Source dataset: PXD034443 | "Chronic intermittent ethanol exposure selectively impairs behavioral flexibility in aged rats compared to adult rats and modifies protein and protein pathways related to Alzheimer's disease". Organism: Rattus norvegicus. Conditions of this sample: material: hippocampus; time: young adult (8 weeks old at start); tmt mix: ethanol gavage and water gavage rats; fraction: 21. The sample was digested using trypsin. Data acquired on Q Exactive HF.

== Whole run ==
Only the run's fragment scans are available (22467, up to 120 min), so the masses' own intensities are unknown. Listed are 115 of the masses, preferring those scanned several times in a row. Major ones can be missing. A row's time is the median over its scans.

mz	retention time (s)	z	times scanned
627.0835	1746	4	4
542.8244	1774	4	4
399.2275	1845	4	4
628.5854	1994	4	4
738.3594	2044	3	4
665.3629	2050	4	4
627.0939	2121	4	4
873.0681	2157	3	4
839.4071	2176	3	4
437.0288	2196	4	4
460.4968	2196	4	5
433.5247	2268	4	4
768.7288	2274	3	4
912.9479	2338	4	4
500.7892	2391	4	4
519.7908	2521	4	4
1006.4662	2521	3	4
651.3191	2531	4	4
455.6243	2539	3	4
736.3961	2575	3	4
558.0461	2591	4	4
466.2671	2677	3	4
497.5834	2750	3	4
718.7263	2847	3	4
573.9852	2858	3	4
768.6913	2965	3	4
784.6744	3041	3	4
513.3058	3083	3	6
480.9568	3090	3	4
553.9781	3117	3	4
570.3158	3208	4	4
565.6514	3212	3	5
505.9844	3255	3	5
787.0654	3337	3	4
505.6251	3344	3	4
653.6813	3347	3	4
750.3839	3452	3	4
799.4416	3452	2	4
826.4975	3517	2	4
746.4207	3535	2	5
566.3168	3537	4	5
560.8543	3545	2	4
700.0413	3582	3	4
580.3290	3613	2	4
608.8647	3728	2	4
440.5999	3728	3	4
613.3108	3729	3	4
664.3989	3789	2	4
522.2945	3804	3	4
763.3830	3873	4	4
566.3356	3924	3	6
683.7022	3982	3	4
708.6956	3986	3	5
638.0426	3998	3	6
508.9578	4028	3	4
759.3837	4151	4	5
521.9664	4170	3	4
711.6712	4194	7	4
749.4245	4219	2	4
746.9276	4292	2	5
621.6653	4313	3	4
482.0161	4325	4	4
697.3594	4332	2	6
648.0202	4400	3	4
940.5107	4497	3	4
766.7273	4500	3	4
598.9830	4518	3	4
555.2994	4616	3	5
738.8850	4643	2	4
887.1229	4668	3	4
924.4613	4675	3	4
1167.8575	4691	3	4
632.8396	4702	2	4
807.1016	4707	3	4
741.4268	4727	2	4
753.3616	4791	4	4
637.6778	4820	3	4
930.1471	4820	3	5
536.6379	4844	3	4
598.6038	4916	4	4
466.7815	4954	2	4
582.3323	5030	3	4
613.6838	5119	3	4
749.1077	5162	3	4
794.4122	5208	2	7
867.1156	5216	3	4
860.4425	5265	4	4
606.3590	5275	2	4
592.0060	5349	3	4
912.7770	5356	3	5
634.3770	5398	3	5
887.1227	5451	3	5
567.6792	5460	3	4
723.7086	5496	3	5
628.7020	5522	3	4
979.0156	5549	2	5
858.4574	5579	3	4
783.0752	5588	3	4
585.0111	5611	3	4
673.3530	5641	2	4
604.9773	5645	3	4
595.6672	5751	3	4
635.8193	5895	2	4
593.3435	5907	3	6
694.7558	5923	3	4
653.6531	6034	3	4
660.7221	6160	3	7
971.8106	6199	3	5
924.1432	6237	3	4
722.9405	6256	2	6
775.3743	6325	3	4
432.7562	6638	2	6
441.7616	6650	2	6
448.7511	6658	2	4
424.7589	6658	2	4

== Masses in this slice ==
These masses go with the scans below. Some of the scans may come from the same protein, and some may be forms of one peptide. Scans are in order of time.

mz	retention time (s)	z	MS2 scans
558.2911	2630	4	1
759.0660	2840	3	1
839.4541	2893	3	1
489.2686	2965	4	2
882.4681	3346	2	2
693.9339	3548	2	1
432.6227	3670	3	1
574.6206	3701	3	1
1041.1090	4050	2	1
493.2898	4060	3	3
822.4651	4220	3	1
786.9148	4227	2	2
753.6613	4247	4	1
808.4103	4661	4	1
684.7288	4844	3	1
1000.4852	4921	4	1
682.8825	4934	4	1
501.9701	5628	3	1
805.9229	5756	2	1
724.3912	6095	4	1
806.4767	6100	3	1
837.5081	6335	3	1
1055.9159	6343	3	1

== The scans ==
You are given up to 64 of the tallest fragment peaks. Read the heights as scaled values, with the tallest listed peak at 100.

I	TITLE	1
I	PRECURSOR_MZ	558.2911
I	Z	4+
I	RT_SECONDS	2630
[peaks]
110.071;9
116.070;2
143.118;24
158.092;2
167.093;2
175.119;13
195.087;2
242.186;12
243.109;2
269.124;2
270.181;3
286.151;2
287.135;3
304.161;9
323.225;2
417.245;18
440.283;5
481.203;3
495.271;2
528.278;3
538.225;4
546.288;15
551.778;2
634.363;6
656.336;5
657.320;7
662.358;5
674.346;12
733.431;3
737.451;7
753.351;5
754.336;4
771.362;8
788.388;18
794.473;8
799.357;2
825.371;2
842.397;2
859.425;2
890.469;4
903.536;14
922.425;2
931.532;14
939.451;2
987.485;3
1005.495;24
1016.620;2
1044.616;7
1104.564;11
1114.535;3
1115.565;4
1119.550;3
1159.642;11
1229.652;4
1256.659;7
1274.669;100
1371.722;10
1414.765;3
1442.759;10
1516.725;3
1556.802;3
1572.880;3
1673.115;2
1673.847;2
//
Proposed sequence: (tmtpro)-IVYGH(cam)LDDPANQEIER (unlikely, 25%); else something else (likely, 75%)
Fragment matches:
mz,ion
110.071,H immonium
158.092,y1-NH3
175.119,y1
243.109,internal NQ
286.151,y2-H2O
287.135,y2-NH3
304.161,y2
417.245,y3
528.278,y4-H2O
538.225,internal H(cam)LDD
546.288,y4
656.336,y5-H2O
657.320,y5-NH3
674.346,y5
737.451,b4
771.362,y6-NH3
788.388,y6
842.397,y7-NH3
859.425,y7
903.536,a5
931.532,b5
939.451,y8-NH3
1016.620,a6
1044.616,b6
1159.642,b7
1256.659,b8-H2O
1274.669,b8
1371.722,b9
1414.765,a10
1442.759,b10
1556.802,b11

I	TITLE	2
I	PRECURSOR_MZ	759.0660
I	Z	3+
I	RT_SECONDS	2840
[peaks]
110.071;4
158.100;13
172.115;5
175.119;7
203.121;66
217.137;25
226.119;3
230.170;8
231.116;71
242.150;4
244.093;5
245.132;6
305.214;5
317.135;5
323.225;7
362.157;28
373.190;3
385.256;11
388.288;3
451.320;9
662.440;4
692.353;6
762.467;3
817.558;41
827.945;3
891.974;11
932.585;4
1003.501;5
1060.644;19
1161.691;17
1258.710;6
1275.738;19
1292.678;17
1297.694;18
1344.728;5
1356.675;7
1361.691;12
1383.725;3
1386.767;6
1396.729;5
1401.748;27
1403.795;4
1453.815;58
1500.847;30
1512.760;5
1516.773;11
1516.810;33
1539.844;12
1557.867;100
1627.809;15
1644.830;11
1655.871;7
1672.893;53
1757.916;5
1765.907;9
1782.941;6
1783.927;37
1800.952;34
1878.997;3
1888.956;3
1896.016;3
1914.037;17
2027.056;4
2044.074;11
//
Proposed sequence: MVMIQDGPQNTGADK(tmtpro)PLR (confident, 99%)
Fragment matches:
mz,ion
175.119,y1
203.121,a2
217.137,internal MI-CO
226.119,internal PQ
231.116,b2
242.150,internal IQ
244.093,internal QD
245.132,internal MI
305.214,tag ion
362.157,b3
373.190,internal MIQ
385.256,y3
817.558,y4
827.945,y13-H2O 2+
891.974,y14-H2O 2+
932.585,y5
1060.644,y7
1161.691,y8
1258.710,y9-NH3
1275.738,y9
1386.767,y10-NH3
1403.795,y10
1500.847,y11
1539.844,y12-H2O
1557.867,y12
1655.871,y13-NH3
1672.893,y13
1782.941,y14-H2O
1783.927,y14-NH3
1800.952,y14
1896.016,y15-H2O
1914.037,y15
2027.056,y16-H2O

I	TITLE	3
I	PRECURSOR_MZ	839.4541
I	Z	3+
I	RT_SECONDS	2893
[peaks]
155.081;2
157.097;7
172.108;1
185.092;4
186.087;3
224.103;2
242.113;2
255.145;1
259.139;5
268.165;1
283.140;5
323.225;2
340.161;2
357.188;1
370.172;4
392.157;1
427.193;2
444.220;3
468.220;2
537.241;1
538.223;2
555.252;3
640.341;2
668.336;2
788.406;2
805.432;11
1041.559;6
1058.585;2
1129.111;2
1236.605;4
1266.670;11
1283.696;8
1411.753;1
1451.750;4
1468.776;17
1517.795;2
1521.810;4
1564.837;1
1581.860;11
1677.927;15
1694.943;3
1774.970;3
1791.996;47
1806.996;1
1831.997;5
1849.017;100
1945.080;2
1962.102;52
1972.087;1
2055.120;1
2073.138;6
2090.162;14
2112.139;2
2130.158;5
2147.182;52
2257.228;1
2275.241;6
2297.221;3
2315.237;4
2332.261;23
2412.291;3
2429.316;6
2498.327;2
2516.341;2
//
Proposed sequence: SPGQGQLGPLLGQPQPRPPPQGGPR (confident, 99%)
Fragment matches:
mz,ion
155.081,internal PG
157.097,a2
185.092,b2
186.087,internal GQ
224.103,b3-H2O
242.113,b3
255.145,y2-NH3
268.165,internal LGP
283.140,internal PGQ
340.161,internal PGQG
370.172,b4
427.193,b5
468.220,internal PGQGQ
537.241,b6-H2O
538.223,b6-NH3
555.252,b6
640.341,a7
668.336,b7
788.406,y8-NH3
805.432,y8
1041.559,y10-NH3
1058.585,y10
1266.670,y12-NH3
1283.696,y12
1411.753,y13
1451.750,y14-NH3
1468.776,y14
1564.837,y15-NH3
1581.860,y15
1677.927,y16-NH3
1694.943,y16
1774.970,y17-NH3
1791.996,y17
1831.997,y18-NH3
1849.017,y18
1945.080,y19-NH3
1962.102,y19
2073.138,y20-NH3
2090.162,y20
2130.158,y21-NH3
2147.182,y21
2275.241,y22
2315.237,y23-NH3
2332.261,y23
2412.291,y24-NH3
2429.316,y24
2516.341,precursor

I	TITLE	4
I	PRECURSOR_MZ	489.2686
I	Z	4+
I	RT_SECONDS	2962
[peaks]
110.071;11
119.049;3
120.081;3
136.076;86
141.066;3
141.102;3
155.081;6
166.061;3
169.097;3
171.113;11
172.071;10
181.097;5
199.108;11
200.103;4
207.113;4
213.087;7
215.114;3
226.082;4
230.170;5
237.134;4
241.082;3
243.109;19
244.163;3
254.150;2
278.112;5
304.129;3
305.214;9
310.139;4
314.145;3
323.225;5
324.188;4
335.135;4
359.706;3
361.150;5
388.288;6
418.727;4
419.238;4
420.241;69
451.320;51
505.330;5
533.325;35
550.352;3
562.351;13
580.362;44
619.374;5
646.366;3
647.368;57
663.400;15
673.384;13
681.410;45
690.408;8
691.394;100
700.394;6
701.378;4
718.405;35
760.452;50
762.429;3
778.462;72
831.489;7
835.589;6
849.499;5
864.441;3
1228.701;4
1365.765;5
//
Proposed sequence: unknown

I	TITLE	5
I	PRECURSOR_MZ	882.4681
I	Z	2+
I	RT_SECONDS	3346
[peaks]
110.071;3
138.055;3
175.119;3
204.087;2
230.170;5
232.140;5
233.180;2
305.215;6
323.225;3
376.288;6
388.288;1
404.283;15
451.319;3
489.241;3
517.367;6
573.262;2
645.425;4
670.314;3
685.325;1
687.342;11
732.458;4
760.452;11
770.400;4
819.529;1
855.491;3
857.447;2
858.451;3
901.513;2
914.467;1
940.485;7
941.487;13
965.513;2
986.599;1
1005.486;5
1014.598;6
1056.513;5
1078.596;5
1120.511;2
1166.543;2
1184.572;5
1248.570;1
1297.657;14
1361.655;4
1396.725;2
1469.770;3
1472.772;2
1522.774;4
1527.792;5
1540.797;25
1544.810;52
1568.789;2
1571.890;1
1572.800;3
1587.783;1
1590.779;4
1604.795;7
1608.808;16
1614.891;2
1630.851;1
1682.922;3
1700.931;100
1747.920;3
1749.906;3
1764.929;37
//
Proposed sequence: (tmtpro)-VLQDM(ox)GLPTGAEGR (confident, 99%)
Fragment matches:
mz,ion
175.119,y1
232.140,y2
305.215,tag ion
376.288,a1
404.283,b1
489.241,y5
517.367,b2
573.262,y6-NH3
645.425,b3
670.314,y7-NH3
687.342,y7
732.458,a4
760.452,b4
857.447,y9
940.485,y10-CH4SO
1572.800,b13-NH3

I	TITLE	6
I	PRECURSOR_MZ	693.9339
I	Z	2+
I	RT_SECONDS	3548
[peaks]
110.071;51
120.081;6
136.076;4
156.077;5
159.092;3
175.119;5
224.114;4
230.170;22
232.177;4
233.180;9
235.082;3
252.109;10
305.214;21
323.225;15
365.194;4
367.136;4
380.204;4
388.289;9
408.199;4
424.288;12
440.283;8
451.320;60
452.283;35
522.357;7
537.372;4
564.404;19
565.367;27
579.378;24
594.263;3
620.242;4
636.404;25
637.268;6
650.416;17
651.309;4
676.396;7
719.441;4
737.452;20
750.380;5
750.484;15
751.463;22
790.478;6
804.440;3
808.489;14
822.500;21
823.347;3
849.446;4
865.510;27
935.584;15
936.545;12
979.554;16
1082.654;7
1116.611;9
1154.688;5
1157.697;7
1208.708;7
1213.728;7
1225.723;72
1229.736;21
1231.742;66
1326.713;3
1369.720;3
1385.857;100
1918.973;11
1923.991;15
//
Proposed sequence: (tmtpro)-FLATAGAK(tmtpro) (confident, 99%)
Fragment matches:
mz,ion
120.081,F immonium
305.214,tag ion
424.288,a1
451.320,y1
452.283,b1
522.357,y2
537.372,a2
565.367,b2
579.378,y3
636.404,b3
650.416,y4
719.441,b4-H2O
737.452,b4
751.463,y5
790.478,b5-H2O
808.489,b5
822.500,y6
865.510,b6
935.584,y7
936.545,b7

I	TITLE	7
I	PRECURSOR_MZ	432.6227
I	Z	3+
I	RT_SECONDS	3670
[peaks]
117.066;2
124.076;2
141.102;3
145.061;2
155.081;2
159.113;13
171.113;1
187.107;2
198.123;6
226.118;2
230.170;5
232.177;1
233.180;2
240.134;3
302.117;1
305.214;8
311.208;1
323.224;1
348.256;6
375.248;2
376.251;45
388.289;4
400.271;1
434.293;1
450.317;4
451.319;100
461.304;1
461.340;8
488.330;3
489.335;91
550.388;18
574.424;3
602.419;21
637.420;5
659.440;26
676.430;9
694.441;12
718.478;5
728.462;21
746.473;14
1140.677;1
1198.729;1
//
Proposed sequence: (tmtpro)-ALLGSVK(tmtpro) (confident, 99%)
Fragment matches:
mz,ion
117.066,internal GS-CO
145.061,internal GS
159.113,internal SV-CO
171.113,internal LG
187.107,internal SV
305.214,tag ion
348.256,a1
376.251,b1
434.293,y1-NH3
451.319,y1
461.340,a2
489.335,b2
550.388,y2
574.424,a3
602.419,b3
637.420,y3
659.440,b4
676.430,y4-H2O
694.441,y4
718.478,a5
728.462,b5-H2O
746.473,b5

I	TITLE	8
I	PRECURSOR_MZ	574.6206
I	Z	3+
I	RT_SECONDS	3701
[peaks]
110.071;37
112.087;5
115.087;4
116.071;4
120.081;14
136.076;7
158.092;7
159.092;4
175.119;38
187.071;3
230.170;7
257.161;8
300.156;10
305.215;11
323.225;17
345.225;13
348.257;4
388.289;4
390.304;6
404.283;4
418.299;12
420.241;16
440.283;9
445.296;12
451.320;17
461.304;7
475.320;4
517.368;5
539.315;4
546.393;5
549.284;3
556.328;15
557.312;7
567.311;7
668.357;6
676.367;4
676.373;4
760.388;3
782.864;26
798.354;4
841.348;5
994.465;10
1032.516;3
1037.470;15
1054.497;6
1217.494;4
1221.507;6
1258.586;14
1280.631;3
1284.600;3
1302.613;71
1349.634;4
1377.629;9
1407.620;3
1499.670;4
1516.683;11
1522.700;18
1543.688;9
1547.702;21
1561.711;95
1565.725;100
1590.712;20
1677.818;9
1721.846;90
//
Proposed sequence: (tmtpro)-DFTPVC(cam)TTELGR plus a sodium ion in place of a proton (+21.982 Da), site not determined (unlikely, 35%); else something else (likely, 65%)
Fragment matches:
mz,ion
112.087,R-NH3 immonium
120.081,F immonium
158.092,y1-NH3
175.119,y1
305.215,tag ion
345.225,y3
420.241,b1
539.315,a2
567.311,b2
668.357,b3
841.348,y7-NH3
1037.470,y9-NH3
1054.497,y9
1284.600,y11-H2O
1302.613,y11
1349.634,a9
1377.629,b9
1721.846,precursor

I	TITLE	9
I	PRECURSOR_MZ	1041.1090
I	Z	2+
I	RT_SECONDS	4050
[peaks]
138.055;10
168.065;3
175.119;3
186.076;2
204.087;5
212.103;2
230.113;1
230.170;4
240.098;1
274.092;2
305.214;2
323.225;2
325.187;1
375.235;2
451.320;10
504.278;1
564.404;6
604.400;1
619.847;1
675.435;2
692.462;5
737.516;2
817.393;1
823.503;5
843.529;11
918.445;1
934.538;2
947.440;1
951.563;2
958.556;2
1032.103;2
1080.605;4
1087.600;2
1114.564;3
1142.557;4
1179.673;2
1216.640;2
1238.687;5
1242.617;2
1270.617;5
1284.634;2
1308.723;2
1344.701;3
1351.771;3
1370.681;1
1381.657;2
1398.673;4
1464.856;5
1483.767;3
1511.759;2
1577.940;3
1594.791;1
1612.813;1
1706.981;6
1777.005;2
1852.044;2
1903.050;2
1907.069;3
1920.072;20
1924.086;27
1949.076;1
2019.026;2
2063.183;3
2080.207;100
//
Proposed sequence: (tmtpro)-K(tmtpro)QEEDLLIEISR (confident, 99%)
Fragment matches:
mz,ion
175.119,y1
305.214,tag ion
375.235,y3
504.278,y4
737.516,b1
843.529,y7
958.556,y8
1032.103,precursor-H2O 2+
1087.600,y9
1216.640,y10
1238.687,b5
1344.701,y11
1351.771,b6
1464.856,b7
1577.940,b8
1706.981,b9

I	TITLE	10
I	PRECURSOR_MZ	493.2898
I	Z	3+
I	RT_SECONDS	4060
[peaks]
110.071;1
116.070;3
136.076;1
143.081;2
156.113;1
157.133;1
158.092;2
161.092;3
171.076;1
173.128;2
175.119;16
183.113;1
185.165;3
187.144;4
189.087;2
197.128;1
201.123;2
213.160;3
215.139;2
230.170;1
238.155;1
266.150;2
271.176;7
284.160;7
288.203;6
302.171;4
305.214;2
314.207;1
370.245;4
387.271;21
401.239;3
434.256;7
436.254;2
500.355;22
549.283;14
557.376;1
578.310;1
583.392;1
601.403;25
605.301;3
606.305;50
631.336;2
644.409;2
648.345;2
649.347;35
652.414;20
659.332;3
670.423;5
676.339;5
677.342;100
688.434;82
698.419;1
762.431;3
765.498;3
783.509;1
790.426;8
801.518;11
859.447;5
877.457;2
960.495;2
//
Proposed sequence: (tmtpro)-EDGAISTIVLR (confident, 99%)
Fragment matches:
mz,ion
158.092,y1-NH3
161.092,internal ST-CO
171.076,internal ST-H2O
173.128,internal IS-CO
175.119,y1
183.113,internal IS-H2O
185.165,internal IV-CO
187.144,internal TI-CO
189.087,internal ST
197.128,internal TI-H2O
201.123,internal IS
213.160,internal IV
215.139,internal TI
271.176,y2-NH3
284.160,internal IST-H2O
288.203,y2
302.171,internal IST
305.214,tag ion
314.207,internal TIV
370.245,y3-NH3
387.271,y3
401.239,internal STIV
434.256,b1
500.355,y4
549.283,b2
578.310,a3
583.392,y5-H2O
601.403,y5
606.305,b3
649.347,a4
659.332,b4-H2O
670.423,y6-H2O
677.342,b4
688.434,y6
762.431,a5
783.509,y7-H2O
790.426,b5
801.518,y7
859.447,b6-H2O
877.457,b6
960.495,b7-H2O

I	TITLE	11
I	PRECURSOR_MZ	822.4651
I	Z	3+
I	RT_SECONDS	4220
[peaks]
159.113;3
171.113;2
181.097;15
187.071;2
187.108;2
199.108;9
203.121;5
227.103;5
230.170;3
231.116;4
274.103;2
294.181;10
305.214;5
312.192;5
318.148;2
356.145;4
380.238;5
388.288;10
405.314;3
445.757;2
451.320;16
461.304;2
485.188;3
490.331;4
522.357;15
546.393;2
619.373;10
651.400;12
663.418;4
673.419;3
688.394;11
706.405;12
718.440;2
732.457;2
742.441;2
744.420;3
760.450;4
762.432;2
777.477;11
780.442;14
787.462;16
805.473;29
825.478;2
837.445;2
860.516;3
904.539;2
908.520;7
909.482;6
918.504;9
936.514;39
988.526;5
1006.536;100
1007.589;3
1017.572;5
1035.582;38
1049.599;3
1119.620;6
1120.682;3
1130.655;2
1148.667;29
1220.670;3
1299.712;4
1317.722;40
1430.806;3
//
Proposed sequence: K(tmtpro)GESVMVLPTLPEEEAK(tmtpro) (confident, 98%)
Fragment matches:
mz,ion
159.113,internal SV-CO
171.113,internal PT-CO
181.097,internal PT-H2O
187.071,internal GE
187.108,internal SV
199.108,internal PT
203.121,internal VM-CO
227.103,internal PE
231.116,internal VM
274.103,internal GES
294.181,internal LPT-H2O
305.214,tag ion
312.192,internal LPT
318.148,internal SVM
356.145,internal PEE
405.314,a1
451.320,y1
485.188,internal PEEE
490.331,b2
522.357,y2
619.373,b3
651.400,y3
688.394,b4-H2O
706.405,b4
762.432,y4-H2O
777.477,a5
780.442,y4
787.462,b5-H2O
805.473,b5
908.520,a6
909.482,y5
918.504,b6-H2O
936.514,b6
988.526,y15 2+
1006.536,y6
1007.589,a7
1017.572,b7-H2O
1035.582,b7
1119.620,y7
1130.655,b8-H2O
1148.667,b8
1220.670,y8
1299.712,y9-H2O
1317.722,y9
1430.806,y10

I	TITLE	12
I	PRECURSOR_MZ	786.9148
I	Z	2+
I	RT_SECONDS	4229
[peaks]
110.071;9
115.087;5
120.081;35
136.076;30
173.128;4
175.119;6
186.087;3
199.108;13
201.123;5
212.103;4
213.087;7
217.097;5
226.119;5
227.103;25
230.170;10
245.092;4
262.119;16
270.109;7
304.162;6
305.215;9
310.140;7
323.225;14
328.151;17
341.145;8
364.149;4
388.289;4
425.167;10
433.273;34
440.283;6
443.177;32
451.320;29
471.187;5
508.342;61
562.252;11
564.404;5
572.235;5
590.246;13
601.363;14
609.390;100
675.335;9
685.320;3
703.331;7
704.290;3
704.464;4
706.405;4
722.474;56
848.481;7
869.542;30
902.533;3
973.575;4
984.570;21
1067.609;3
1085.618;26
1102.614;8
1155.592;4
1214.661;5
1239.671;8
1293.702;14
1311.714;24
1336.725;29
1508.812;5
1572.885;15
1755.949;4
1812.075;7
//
Proposed sequence: FNPETDFLTGK(tmtpro) (confident, 99%)
Fragment matches:
mz,ion
120.081,F immonium
199.108,internal PE-CO
212.103,internal NP
227.103,internal PE
245.092,b2-NH3
262.119,b2
305.215,tag ion
310.140,internal PET-H2O
328.151,internal PET
341.145,internal NPE
364.149,internal TDF
443.177,internal PETD
451.320,y1
471.187,b4-NH3
508.342,y2
572.235,b5-NH3
590.246,internal PETDF
609.390,y3
703.331,internal PETDFL
704.290,b6
704.464,y4-H2O
722.474,y4
869.542,y5
984.570,y6
1067.609,y7-H2O
1085.618,y7
1214.661,y8
1293.702,y9-H2O
1311.714,y9

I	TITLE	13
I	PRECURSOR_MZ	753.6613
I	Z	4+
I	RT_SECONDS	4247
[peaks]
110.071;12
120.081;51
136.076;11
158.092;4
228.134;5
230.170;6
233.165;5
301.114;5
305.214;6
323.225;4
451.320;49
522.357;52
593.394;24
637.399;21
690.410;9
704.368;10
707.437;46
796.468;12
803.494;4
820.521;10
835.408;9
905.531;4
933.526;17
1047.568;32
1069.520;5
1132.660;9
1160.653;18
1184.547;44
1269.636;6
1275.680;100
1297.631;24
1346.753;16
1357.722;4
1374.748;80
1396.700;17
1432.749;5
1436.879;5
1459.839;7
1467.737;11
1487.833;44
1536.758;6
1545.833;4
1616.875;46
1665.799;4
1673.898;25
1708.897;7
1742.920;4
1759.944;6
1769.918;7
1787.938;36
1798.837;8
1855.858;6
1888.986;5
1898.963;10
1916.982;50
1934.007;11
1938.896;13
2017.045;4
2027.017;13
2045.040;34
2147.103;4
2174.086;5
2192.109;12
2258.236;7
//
Proposed sequence: no peptide assigned

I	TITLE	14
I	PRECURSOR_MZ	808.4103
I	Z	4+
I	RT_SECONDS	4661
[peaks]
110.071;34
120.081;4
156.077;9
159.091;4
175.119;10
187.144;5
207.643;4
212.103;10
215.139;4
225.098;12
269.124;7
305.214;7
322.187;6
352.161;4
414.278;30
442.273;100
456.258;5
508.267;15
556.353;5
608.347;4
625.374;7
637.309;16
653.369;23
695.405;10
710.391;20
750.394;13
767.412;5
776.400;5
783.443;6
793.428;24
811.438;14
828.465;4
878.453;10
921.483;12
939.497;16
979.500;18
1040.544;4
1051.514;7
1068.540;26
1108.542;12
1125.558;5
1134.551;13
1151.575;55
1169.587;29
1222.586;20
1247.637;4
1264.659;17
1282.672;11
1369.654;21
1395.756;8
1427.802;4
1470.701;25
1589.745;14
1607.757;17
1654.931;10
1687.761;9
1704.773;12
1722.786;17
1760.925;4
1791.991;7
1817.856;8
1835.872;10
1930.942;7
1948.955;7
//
Proposed sequence: (tmtpro)-HPNGTQETILLN(deam)HTFNETQIEWFR (confident, 98%)
Fragment matches:
mz,ion
110.071,H immonium
120.081,F immonium
159.091,W immonium
175.119,y1
187.144,internal TI-CO
212.103,internal PN
215.139,internal TI
269.124,internal PNG
305.214,tag ion
322.187,y2
414.278,a1
442.273,b1
508.267,y3
625.374,a3
637.309,y4
653.369,b3
710.391,b4
750.394,y5
783.443,a5
793.428,b5-H2O
811.438,b5
878.453,y6
921.483,b6-H2O
939.497,b6
979.500,y7
1040.544,a7
1051.514,b7-NH3
1068.540,b7
1108.542,y8
1151.575,b8-H2O
1169.587,b8
1222.586,y9
1264.659,b9-H2O
1282.672,b9
1369.654,y10
1395.756,b10
1470.701,y11
1589.745,y12-H2O
1607.757,y12
1704.773,y13-H2O
1722.786,y13
1760.925,b13
1817.856,y14-H2O
1835.872,y14
1930.942,y15-H2O
1948.955,y15

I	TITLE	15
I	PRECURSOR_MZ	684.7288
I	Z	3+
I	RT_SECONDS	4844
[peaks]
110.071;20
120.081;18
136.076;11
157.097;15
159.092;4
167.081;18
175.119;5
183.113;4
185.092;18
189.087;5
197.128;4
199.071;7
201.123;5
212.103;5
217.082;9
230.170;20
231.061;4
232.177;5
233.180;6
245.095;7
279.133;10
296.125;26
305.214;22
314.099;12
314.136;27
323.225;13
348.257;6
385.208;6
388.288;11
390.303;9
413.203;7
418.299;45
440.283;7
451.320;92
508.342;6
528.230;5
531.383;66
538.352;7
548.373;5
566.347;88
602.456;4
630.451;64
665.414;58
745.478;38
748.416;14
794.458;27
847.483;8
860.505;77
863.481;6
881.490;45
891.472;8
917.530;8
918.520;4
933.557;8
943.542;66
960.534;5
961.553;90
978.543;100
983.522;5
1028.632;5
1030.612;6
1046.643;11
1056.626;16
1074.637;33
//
Proposed sequence: (tmtpro)-ILVDDTLPSEVDK(tmtpro) (confident, 99%)
Fragment matches:
mz,ion
157.097,internal PS-CO
167.081,internal PS-H2O
185.092,internal PS
189.087,internal DT-CO
199.071,internal DT-H2O
217.082,internal DT
231.061,internal DD
296.125,internal PSE-H2O
305.214,tag ion
314.136,internal PSE
390.303,a1
413.203,internal PSEV
418.299,b1
451.320,y1
528.230,internal PSEVD
531.383,b2
566.347,y2
602.456,a3
630.451,b3
665.414,y3
745.478,b4
794.458,y4
860.505,b5
863.481,y5-H2O
881.490,y5
933.557,a6
943.542,b6-H2O
960.534,y6-H2O
961.553,b6
978.543,y6
1046.643,a7
1056.626,b7-H2O
1074.637,b7

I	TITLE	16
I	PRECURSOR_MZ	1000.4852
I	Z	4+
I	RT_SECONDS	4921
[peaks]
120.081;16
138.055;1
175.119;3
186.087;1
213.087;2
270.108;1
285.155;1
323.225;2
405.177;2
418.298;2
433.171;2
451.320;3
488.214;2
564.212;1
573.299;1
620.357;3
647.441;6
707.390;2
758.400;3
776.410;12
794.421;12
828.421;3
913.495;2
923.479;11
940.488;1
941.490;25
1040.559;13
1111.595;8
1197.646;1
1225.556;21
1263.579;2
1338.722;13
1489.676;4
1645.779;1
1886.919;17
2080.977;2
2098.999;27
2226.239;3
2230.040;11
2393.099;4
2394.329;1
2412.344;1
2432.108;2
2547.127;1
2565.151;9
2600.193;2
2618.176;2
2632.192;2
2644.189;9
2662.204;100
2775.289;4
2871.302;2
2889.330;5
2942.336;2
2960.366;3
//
Proposed sequence: (tmtpro)-LSDSSFVANLPNGYMPDLQRPESSSSSPASPATER (confident, 99%)
Fragment matches:
mz,ion
120.081,F immonium
175.119,y1
186.087,internal AN
213.087,internal PD
285.155,internal VAN
418.298,b1
573.299,y5
620.357,b3
707.390,b4
776.410,b5-H2O
794.421,b5
828.421,y8
913.495,a6
923.479,b6-H2O
941.490,b6
1040.559,b7
1111.595,b8
1225.556,y23 2+
1263.579,y13
1338.722,b10
1489.676,y15
1645.779,y16
1886.919,y18
2080.977,y20-H2O
2098.999,y20
2230.040,y21
2393.099,y22
2432.108,y23-H2O
2547.127,y24-NH3
2644.189,y25-NH3
2871.302,y27-NH3
2942.336,y28-NH3

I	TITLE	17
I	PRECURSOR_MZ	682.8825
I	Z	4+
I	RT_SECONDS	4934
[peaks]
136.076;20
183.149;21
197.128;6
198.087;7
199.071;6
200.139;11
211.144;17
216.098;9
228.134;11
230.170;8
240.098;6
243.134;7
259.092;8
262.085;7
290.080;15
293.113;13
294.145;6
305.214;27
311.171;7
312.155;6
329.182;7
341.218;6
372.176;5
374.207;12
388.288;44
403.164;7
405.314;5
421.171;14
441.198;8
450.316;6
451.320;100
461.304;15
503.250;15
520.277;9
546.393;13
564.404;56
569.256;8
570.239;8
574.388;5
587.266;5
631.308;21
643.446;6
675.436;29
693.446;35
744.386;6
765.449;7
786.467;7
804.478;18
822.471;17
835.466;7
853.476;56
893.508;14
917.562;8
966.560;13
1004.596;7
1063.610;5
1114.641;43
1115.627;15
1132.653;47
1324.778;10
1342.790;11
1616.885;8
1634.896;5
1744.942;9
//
Proposed sequence: QSLEELK(tmtpro)PIYEQIC(cam)EIK(tmtpro) (confident, 99%)
Fragment matches:
mz,ion
136.076,Y immonium
183.149,internal PI-CO
198.087,b2-H2O
199.071,b2-NH3
211.144,internal PI
216.098,b2
243.134,internal LE
259.092,internal EE
262.085,internal C(cam)E-CO
290.080,internal C(cam)E
293.113,internal YE
305.214,tag ion
311.171,b3-H2O
312.155,b3-NH3
329.182,b3
372.176,internal LEE
374.207,internal PIY
403.164,internal IC(cam)E
421.171,internal YEQ
441.198,b4-NH3
451.320,y1
503.250,internal PIYE
546.393,y2-H2O
564.404,y2
569.256,b5-H2O
570.239,b5-NH3
587.266,b5
631.308,internal PIYEQ
643.446,internal LK(tmtpro)P
675.436,y3-H2O
693.446,y3
804.478,internal EELK(tmtpro)
835.466,y4-H2O
853.476,y4
966.560,y5
1114.641,b7-H2O
1115.627,b7-NH3
1132.653,b7
1324.778,b9-H2O
1342.790,b9
1616.885,b11-H2O
1634.896,b11
1744.942,b12-H2O

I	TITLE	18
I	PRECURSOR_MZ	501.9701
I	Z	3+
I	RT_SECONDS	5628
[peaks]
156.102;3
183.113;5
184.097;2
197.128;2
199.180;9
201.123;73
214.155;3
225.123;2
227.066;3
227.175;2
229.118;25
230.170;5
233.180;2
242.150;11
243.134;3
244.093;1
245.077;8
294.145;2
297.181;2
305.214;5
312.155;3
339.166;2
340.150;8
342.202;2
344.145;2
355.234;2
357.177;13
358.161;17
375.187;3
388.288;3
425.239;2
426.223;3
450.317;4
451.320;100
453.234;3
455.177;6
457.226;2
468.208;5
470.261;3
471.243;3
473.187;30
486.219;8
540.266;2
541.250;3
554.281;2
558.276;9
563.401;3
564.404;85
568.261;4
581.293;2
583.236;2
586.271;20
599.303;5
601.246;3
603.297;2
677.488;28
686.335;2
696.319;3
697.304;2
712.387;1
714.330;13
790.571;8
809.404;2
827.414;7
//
Proposed sequence: DLEDLQILIK(tmtpro) (confident, 99%)
Fragment matches:
mz,ion
199.180,internal IL-CO
201.123,a2
214.155,internal LQ-CO
225.123,internal LE-H2O
227.066,internal ED-H2O
227.175,internal IL
229.118,b2
242.150,internal LQ
243.134,internal LE
245.077,internal ED
305.214,tag ion
340.150,b3-H2O
355.234,internal LQI
357.177,internal DLQ
358.161,b3
451.320,y1
455.177,b4-H2O
470.261,internal DLQI
471.243,internal LEDL
473.187,b4
486.219,internal EDLQ
558.276,a5
564.404,y2
568.261,b5-H2O
586.271,b5
677.488,y3
686.335,a6
696.319,b6-H2O
697.304,b6-NH3
714.330,b6
790.571,y4
809.404,b7-H2O
827.414,b7

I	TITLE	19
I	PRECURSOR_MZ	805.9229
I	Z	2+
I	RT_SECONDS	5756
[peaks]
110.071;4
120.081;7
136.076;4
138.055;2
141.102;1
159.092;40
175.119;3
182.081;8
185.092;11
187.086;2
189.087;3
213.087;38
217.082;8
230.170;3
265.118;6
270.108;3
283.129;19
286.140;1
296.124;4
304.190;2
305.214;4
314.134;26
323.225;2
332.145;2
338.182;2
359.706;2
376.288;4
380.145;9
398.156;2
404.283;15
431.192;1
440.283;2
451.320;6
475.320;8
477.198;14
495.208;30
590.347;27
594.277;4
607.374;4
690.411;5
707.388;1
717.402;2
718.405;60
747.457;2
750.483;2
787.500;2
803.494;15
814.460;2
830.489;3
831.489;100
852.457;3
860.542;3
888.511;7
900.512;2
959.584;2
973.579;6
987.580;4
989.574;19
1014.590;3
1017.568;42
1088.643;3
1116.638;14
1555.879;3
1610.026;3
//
Proposed sequence: (tmtpro)-VADQLWVPDTY (confident, 99%)
Fragment matches:
mz,ion
136.076,Y immonium
159.092,W immonium
182.081,y1
185.092,internal PD-CO
189.087,internal DT-CO
213.087,internal PD
217.082,internal DT
265.118,y2-H2O
283.129,y2
296.124,internal PDT-H2O
305.214,tag ion
314.134,internal PDT
376.288,a1
380.145,y3-H2O
398.156,y3
404.283,b1
475.320,b2
477.198,y4-H2O
495.208,y4
590.347,b3
594.277,y5
690.411,a4
718.405,b4
803.494,a5
814.460,b5-NH3
831.489,b5
989.574,a6
1017.568,b6
1088.643,a7
1116.638,b7

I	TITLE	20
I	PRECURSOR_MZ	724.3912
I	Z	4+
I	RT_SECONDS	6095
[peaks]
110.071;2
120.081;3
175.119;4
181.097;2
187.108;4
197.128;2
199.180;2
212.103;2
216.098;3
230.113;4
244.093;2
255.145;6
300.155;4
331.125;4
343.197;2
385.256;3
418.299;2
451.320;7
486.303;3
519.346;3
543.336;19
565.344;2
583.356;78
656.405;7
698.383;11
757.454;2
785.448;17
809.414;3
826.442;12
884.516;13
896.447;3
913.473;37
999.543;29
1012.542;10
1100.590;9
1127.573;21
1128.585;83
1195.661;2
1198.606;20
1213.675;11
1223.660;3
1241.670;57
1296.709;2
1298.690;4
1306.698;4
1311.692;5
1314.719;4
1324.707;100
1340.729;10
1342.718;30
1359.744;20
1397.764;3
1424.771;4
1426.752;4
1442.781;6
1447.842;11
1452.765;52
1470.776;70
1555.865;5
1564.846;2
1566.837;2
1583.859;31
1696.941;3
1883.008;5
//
Proposed sequence: (tmtpro)-ITHEVDELTQIIADVSQDPTLPR (confident, 99%)
Fragment matches:
mz,ion
110.071,H immonium
175.119,y1
187.108,internal VS
212.103,internal TQ-H2O
216.098,internal SQ
230.113,internal TQ
244.093,internal QD
255.145,y2-NH3
300.155,internal IAD
331.125,internal SQD
343.197,internal LTQ
385.256,y3
418.299,b1
486.303,y4
519.346,b2
565.344,y5-H2O
583.356,y5
656.405,b3
698.383,y6
757.454,a4
785.448,b4
809.414,y7-NH3
826.442,y7
884.516,b5
896.447,y8-NH3
913.473,y8
999.543,b6
1012.542,y9
1100.590,a7
1127.573,y10
1128.585,b7
1198.606,y11
1213.675,a8
1223.660,b8-H2O
1241.670,b8
1311.692,y12
1314.719,a9
1324.707,b9-H2O
1342.718,b9
1424.771,y13
1442.781,a10
1452.765,b10-H2O
1470.776,b10
1555.865,a11
1566.837,b11-NH3
1583.859,b11
1696.941,b12
1883.008,b14

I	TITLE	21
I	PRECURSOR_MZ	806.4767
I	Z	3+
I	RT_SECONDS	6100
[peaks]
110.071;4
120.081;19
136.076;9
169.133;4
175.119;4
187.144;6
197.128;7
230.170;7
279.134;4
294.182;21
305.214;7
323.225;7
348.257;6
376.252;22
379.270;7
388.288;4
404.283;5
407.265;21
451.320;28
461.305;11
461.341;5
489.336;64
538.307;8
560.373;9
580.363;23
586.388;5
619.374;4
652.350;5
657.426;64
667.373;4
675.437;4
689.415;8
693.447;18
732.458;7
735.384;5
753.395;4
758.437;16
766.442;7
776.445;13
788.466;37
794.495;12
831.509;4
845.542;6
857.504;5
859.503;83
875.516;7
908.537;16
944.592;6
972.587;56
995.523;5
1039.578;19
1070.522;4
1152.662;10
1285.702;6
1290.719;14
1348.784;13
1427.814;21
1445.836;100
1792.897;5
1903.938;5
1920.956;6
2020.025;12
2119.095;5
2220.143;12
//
Proposed sequence: (tmtpro)-AIPAMAIPPVIMNTLEK(tmtpro) (confident, 99%)
Fragment matches:
mz,ion
169.133,internal PV-CO
197.128,internal PV
294.182,internal PPV
305.214,tag ion
348.257,a1
376.252,b1
407.265,internal IPPV
451.320,y1
461.341,a2
489.336,b2
538.307,internal PPVIM
580.363,y2
586.388,b3
652.350,internal PPVIMN
657.426,b4
675.437,y3-H2O
693.447,y3
788.466,b5
794.495,y4
831.509,a6
859.503,b6
908.537,y5
944.592,a7
972.587,b7
1039.578,y6
1152.662,y7
1348.784,y9
1427.814,y10-H2O
1445.836,y10

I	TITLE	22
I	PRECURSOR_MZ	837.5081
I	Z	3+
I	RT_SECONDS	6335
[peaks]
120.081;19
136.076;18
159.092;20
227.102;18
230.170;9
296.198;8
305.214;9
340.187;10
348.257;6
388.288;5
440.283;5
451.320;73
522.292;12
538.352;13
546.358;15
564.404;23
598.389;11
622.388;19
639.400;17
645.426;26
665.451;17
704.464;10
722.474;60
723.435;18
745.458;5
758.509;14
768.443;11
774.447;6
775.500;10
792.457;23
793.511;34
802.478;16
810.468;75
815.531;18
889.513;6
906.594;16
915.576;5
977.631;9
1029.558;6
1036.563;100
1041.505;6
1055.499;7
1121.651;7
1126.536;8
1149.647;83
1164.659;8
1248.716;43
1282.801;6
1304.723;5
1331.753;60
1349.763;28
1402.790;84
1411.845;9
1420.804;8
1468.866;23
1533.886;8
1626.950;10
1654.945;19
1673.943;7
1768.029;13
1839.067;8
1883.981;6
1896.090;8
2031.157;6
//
Proposed sequence: (tmtpro)-AFVTSPEIVTALAIAGTLK(tmtpro) (confident, 99%)
Fragment matches:
mz,ion
120.081,F immonium
227.102,internal PE
305.214,tag ion
340.187,internal PEI
348.257,a1
451.320,y1
564.404,y2
622.388,b3
665.451,y3
704.464,y4-H2O
722.474,y4
723.435,b4
775.500,y5-H2O
792.457,b5-H2O
793.511,y5
810.468,b5
889.513,b6-H2O
906.594,y6
977.631,y7
1036.563,b7
1121.651,a8
1149.647,b8
1248.716,b9
1331.753,b10-H2O
1349.763,b10
1402.790,b11-H2O
1420.804,b11
1533.886,b12

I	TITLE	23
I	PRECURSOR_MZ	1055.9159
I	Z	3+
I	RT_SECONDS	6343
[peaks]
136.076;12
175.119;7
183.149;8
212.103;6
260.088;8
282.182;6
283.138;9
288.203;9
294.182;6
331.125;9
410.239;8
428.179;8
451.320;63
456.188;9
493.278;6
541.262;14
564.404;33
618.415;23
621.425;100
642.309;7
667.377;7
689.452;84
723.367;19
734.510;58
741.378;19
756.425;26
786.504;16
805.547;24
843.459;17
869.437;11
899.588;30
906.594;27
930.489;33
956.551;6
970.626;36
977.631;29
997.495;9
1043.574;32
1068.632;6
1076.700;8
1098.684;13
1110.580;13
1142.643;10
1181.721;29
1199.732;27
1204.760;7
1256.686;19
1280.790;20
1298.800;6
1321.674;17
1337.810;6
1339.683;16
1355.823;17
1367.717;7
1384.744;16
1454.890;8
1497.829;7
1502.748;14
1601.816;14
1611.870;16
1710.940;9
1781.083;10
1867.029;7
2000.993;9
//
Proposed sequence: SGDAPITVQQLGTAYVSATTGAVATALGLK(tmtpro) (confident, 99%)
Fragment matches:
mz,ion
136.076,Y immonium
260.088,b3
282.182,internal API
331.125,b4
428.179,b5
451.320,y1
541.262,b6
564.404,y2
621.425,y3
642.309,b7
667.377,internal PITVQQ
723.367,b8-H2O
734.510,y4
741.378,b8
805.547,y5
869.437,b9
906.594,y6
977.631,y7
997.495,b10
1076.700,y8
1110.580,b11
1204.760,y10
1321.674,b14-H2O
1339.683,b14
1502.748,b15
1601.816,b16
2000.993,b21-H2O

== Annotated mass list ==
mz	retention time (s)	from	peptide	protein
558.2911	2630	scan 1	(tmtpro)-IVYGH(cam)LDDPANQEIER (only a guess)	Aco2, if the peptide is right
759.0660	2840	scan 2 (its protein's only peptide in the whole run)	MVMIQDGPQNTGADK(tmtpro)PLR	Fubp1 (rests on one peptide)
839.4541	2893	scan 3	SPGQGQLGPLLGQPQPRPPPQGGPR	Syn3
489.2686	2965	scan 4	unknown	-
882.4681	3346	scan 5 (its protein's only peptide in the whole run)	(tmtpro)-VLQDM(ox)GLPTGAEGR	Ilf3 (rests on one peptide)
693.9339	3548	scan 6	(tmtpro)-FLATAGAK(tmtpro)	Aco2
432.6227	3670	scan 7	(tmtpro)-ALLGSVK(tmtpro)	Eftud2
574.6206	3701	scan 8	(tmtpro)-DFTPVC(cam)TTELGR with a sodium ion in place of a proton (+21.982 Da) (unlocalised) (only a guess)	Prdx6, if the peptide is right
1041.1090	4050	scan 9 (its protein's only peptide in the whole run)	(tmtpro)-K(tmtpro)QEEDLLIEISR	Chkb (rests on one peptide)
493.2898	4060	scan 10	(tmtpro)-EDGAISTIVLR	Cct8
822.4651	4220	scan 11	K(tmtpro)GESVMVLPTLPEEEAK(tmtpro)	Prdx6
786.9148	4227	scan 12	FNPETDFLTGK(tmtpro)	Aco2
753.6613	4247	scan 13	unknown	-
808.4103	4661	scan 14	(tmtpro)-HPNGTQETILLN(deam)HTFNETQIEWFR	Aco2
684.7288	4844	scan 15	(tmtpro)-ILVDDTLPSEVDK(tmtpro)	Eftud2
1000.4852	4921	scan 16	(tmtpro)-LSDSSFVANLPNGYMPDLQRPESSSSSPASPATER	Syn3
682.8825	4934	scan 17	QSLEELK(tmtpro)PIYEQIC(cam)EIK(tmtpro)	Diras2
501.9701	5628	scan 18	DLEDLQILIK(tmtpro)	Aco2
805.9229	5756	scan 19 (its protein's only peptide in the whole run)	(tmtpro)-VADQLWVPDTY	Gabrb2 (or a close relative) (rests on one peptide)
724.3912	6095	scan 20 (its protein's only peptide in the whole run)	(tmtpro)-ITHEVDELTQIIADVSQDPTLPR	Polr2i (rests on one peptide)
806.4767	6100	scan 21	(tmtpro)-AIPAMAIPPVIMNTLEK(tmtpro)	Sfxn3
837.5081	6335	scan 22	(tmtpro)-AFVTSPEIVTALAIAGTLK(tmtpro)	Aco2
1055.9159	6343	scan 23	SGDAPITVQQLGTAYVSATTGAVATALGLK(tmtpro)	Sfxn3

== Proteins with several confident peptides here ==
- Scans 3 and 16: 2 peptides of Synapsin-3 (Syn3, O70441). These scans cover residues 8-42 and 418-442 of its 579 residues.
- Scans 6, 12, 14, 18 and 22: 5 peptides of Aconitate hydratase, mitochondrial (Aco2, Q9ER34). These scans cover residues 153-160, 488-517, 578-587 and 744-767 of its 780 residues. Scan 1 may belong here too.
- Scans 7 and 15: 2 peptides of 116 kDa U5 small nuclear ribonucleoprotein component (Eftud2, F1LM66). These scans cover residues 741-760 of its 969 residues.
- Scans 21 and 23: 2 peptides of Sideroflexin-3 (Sfxn3, Q9JHY2). These scans cover residues 136-165 and 236-252 of its 321 residues.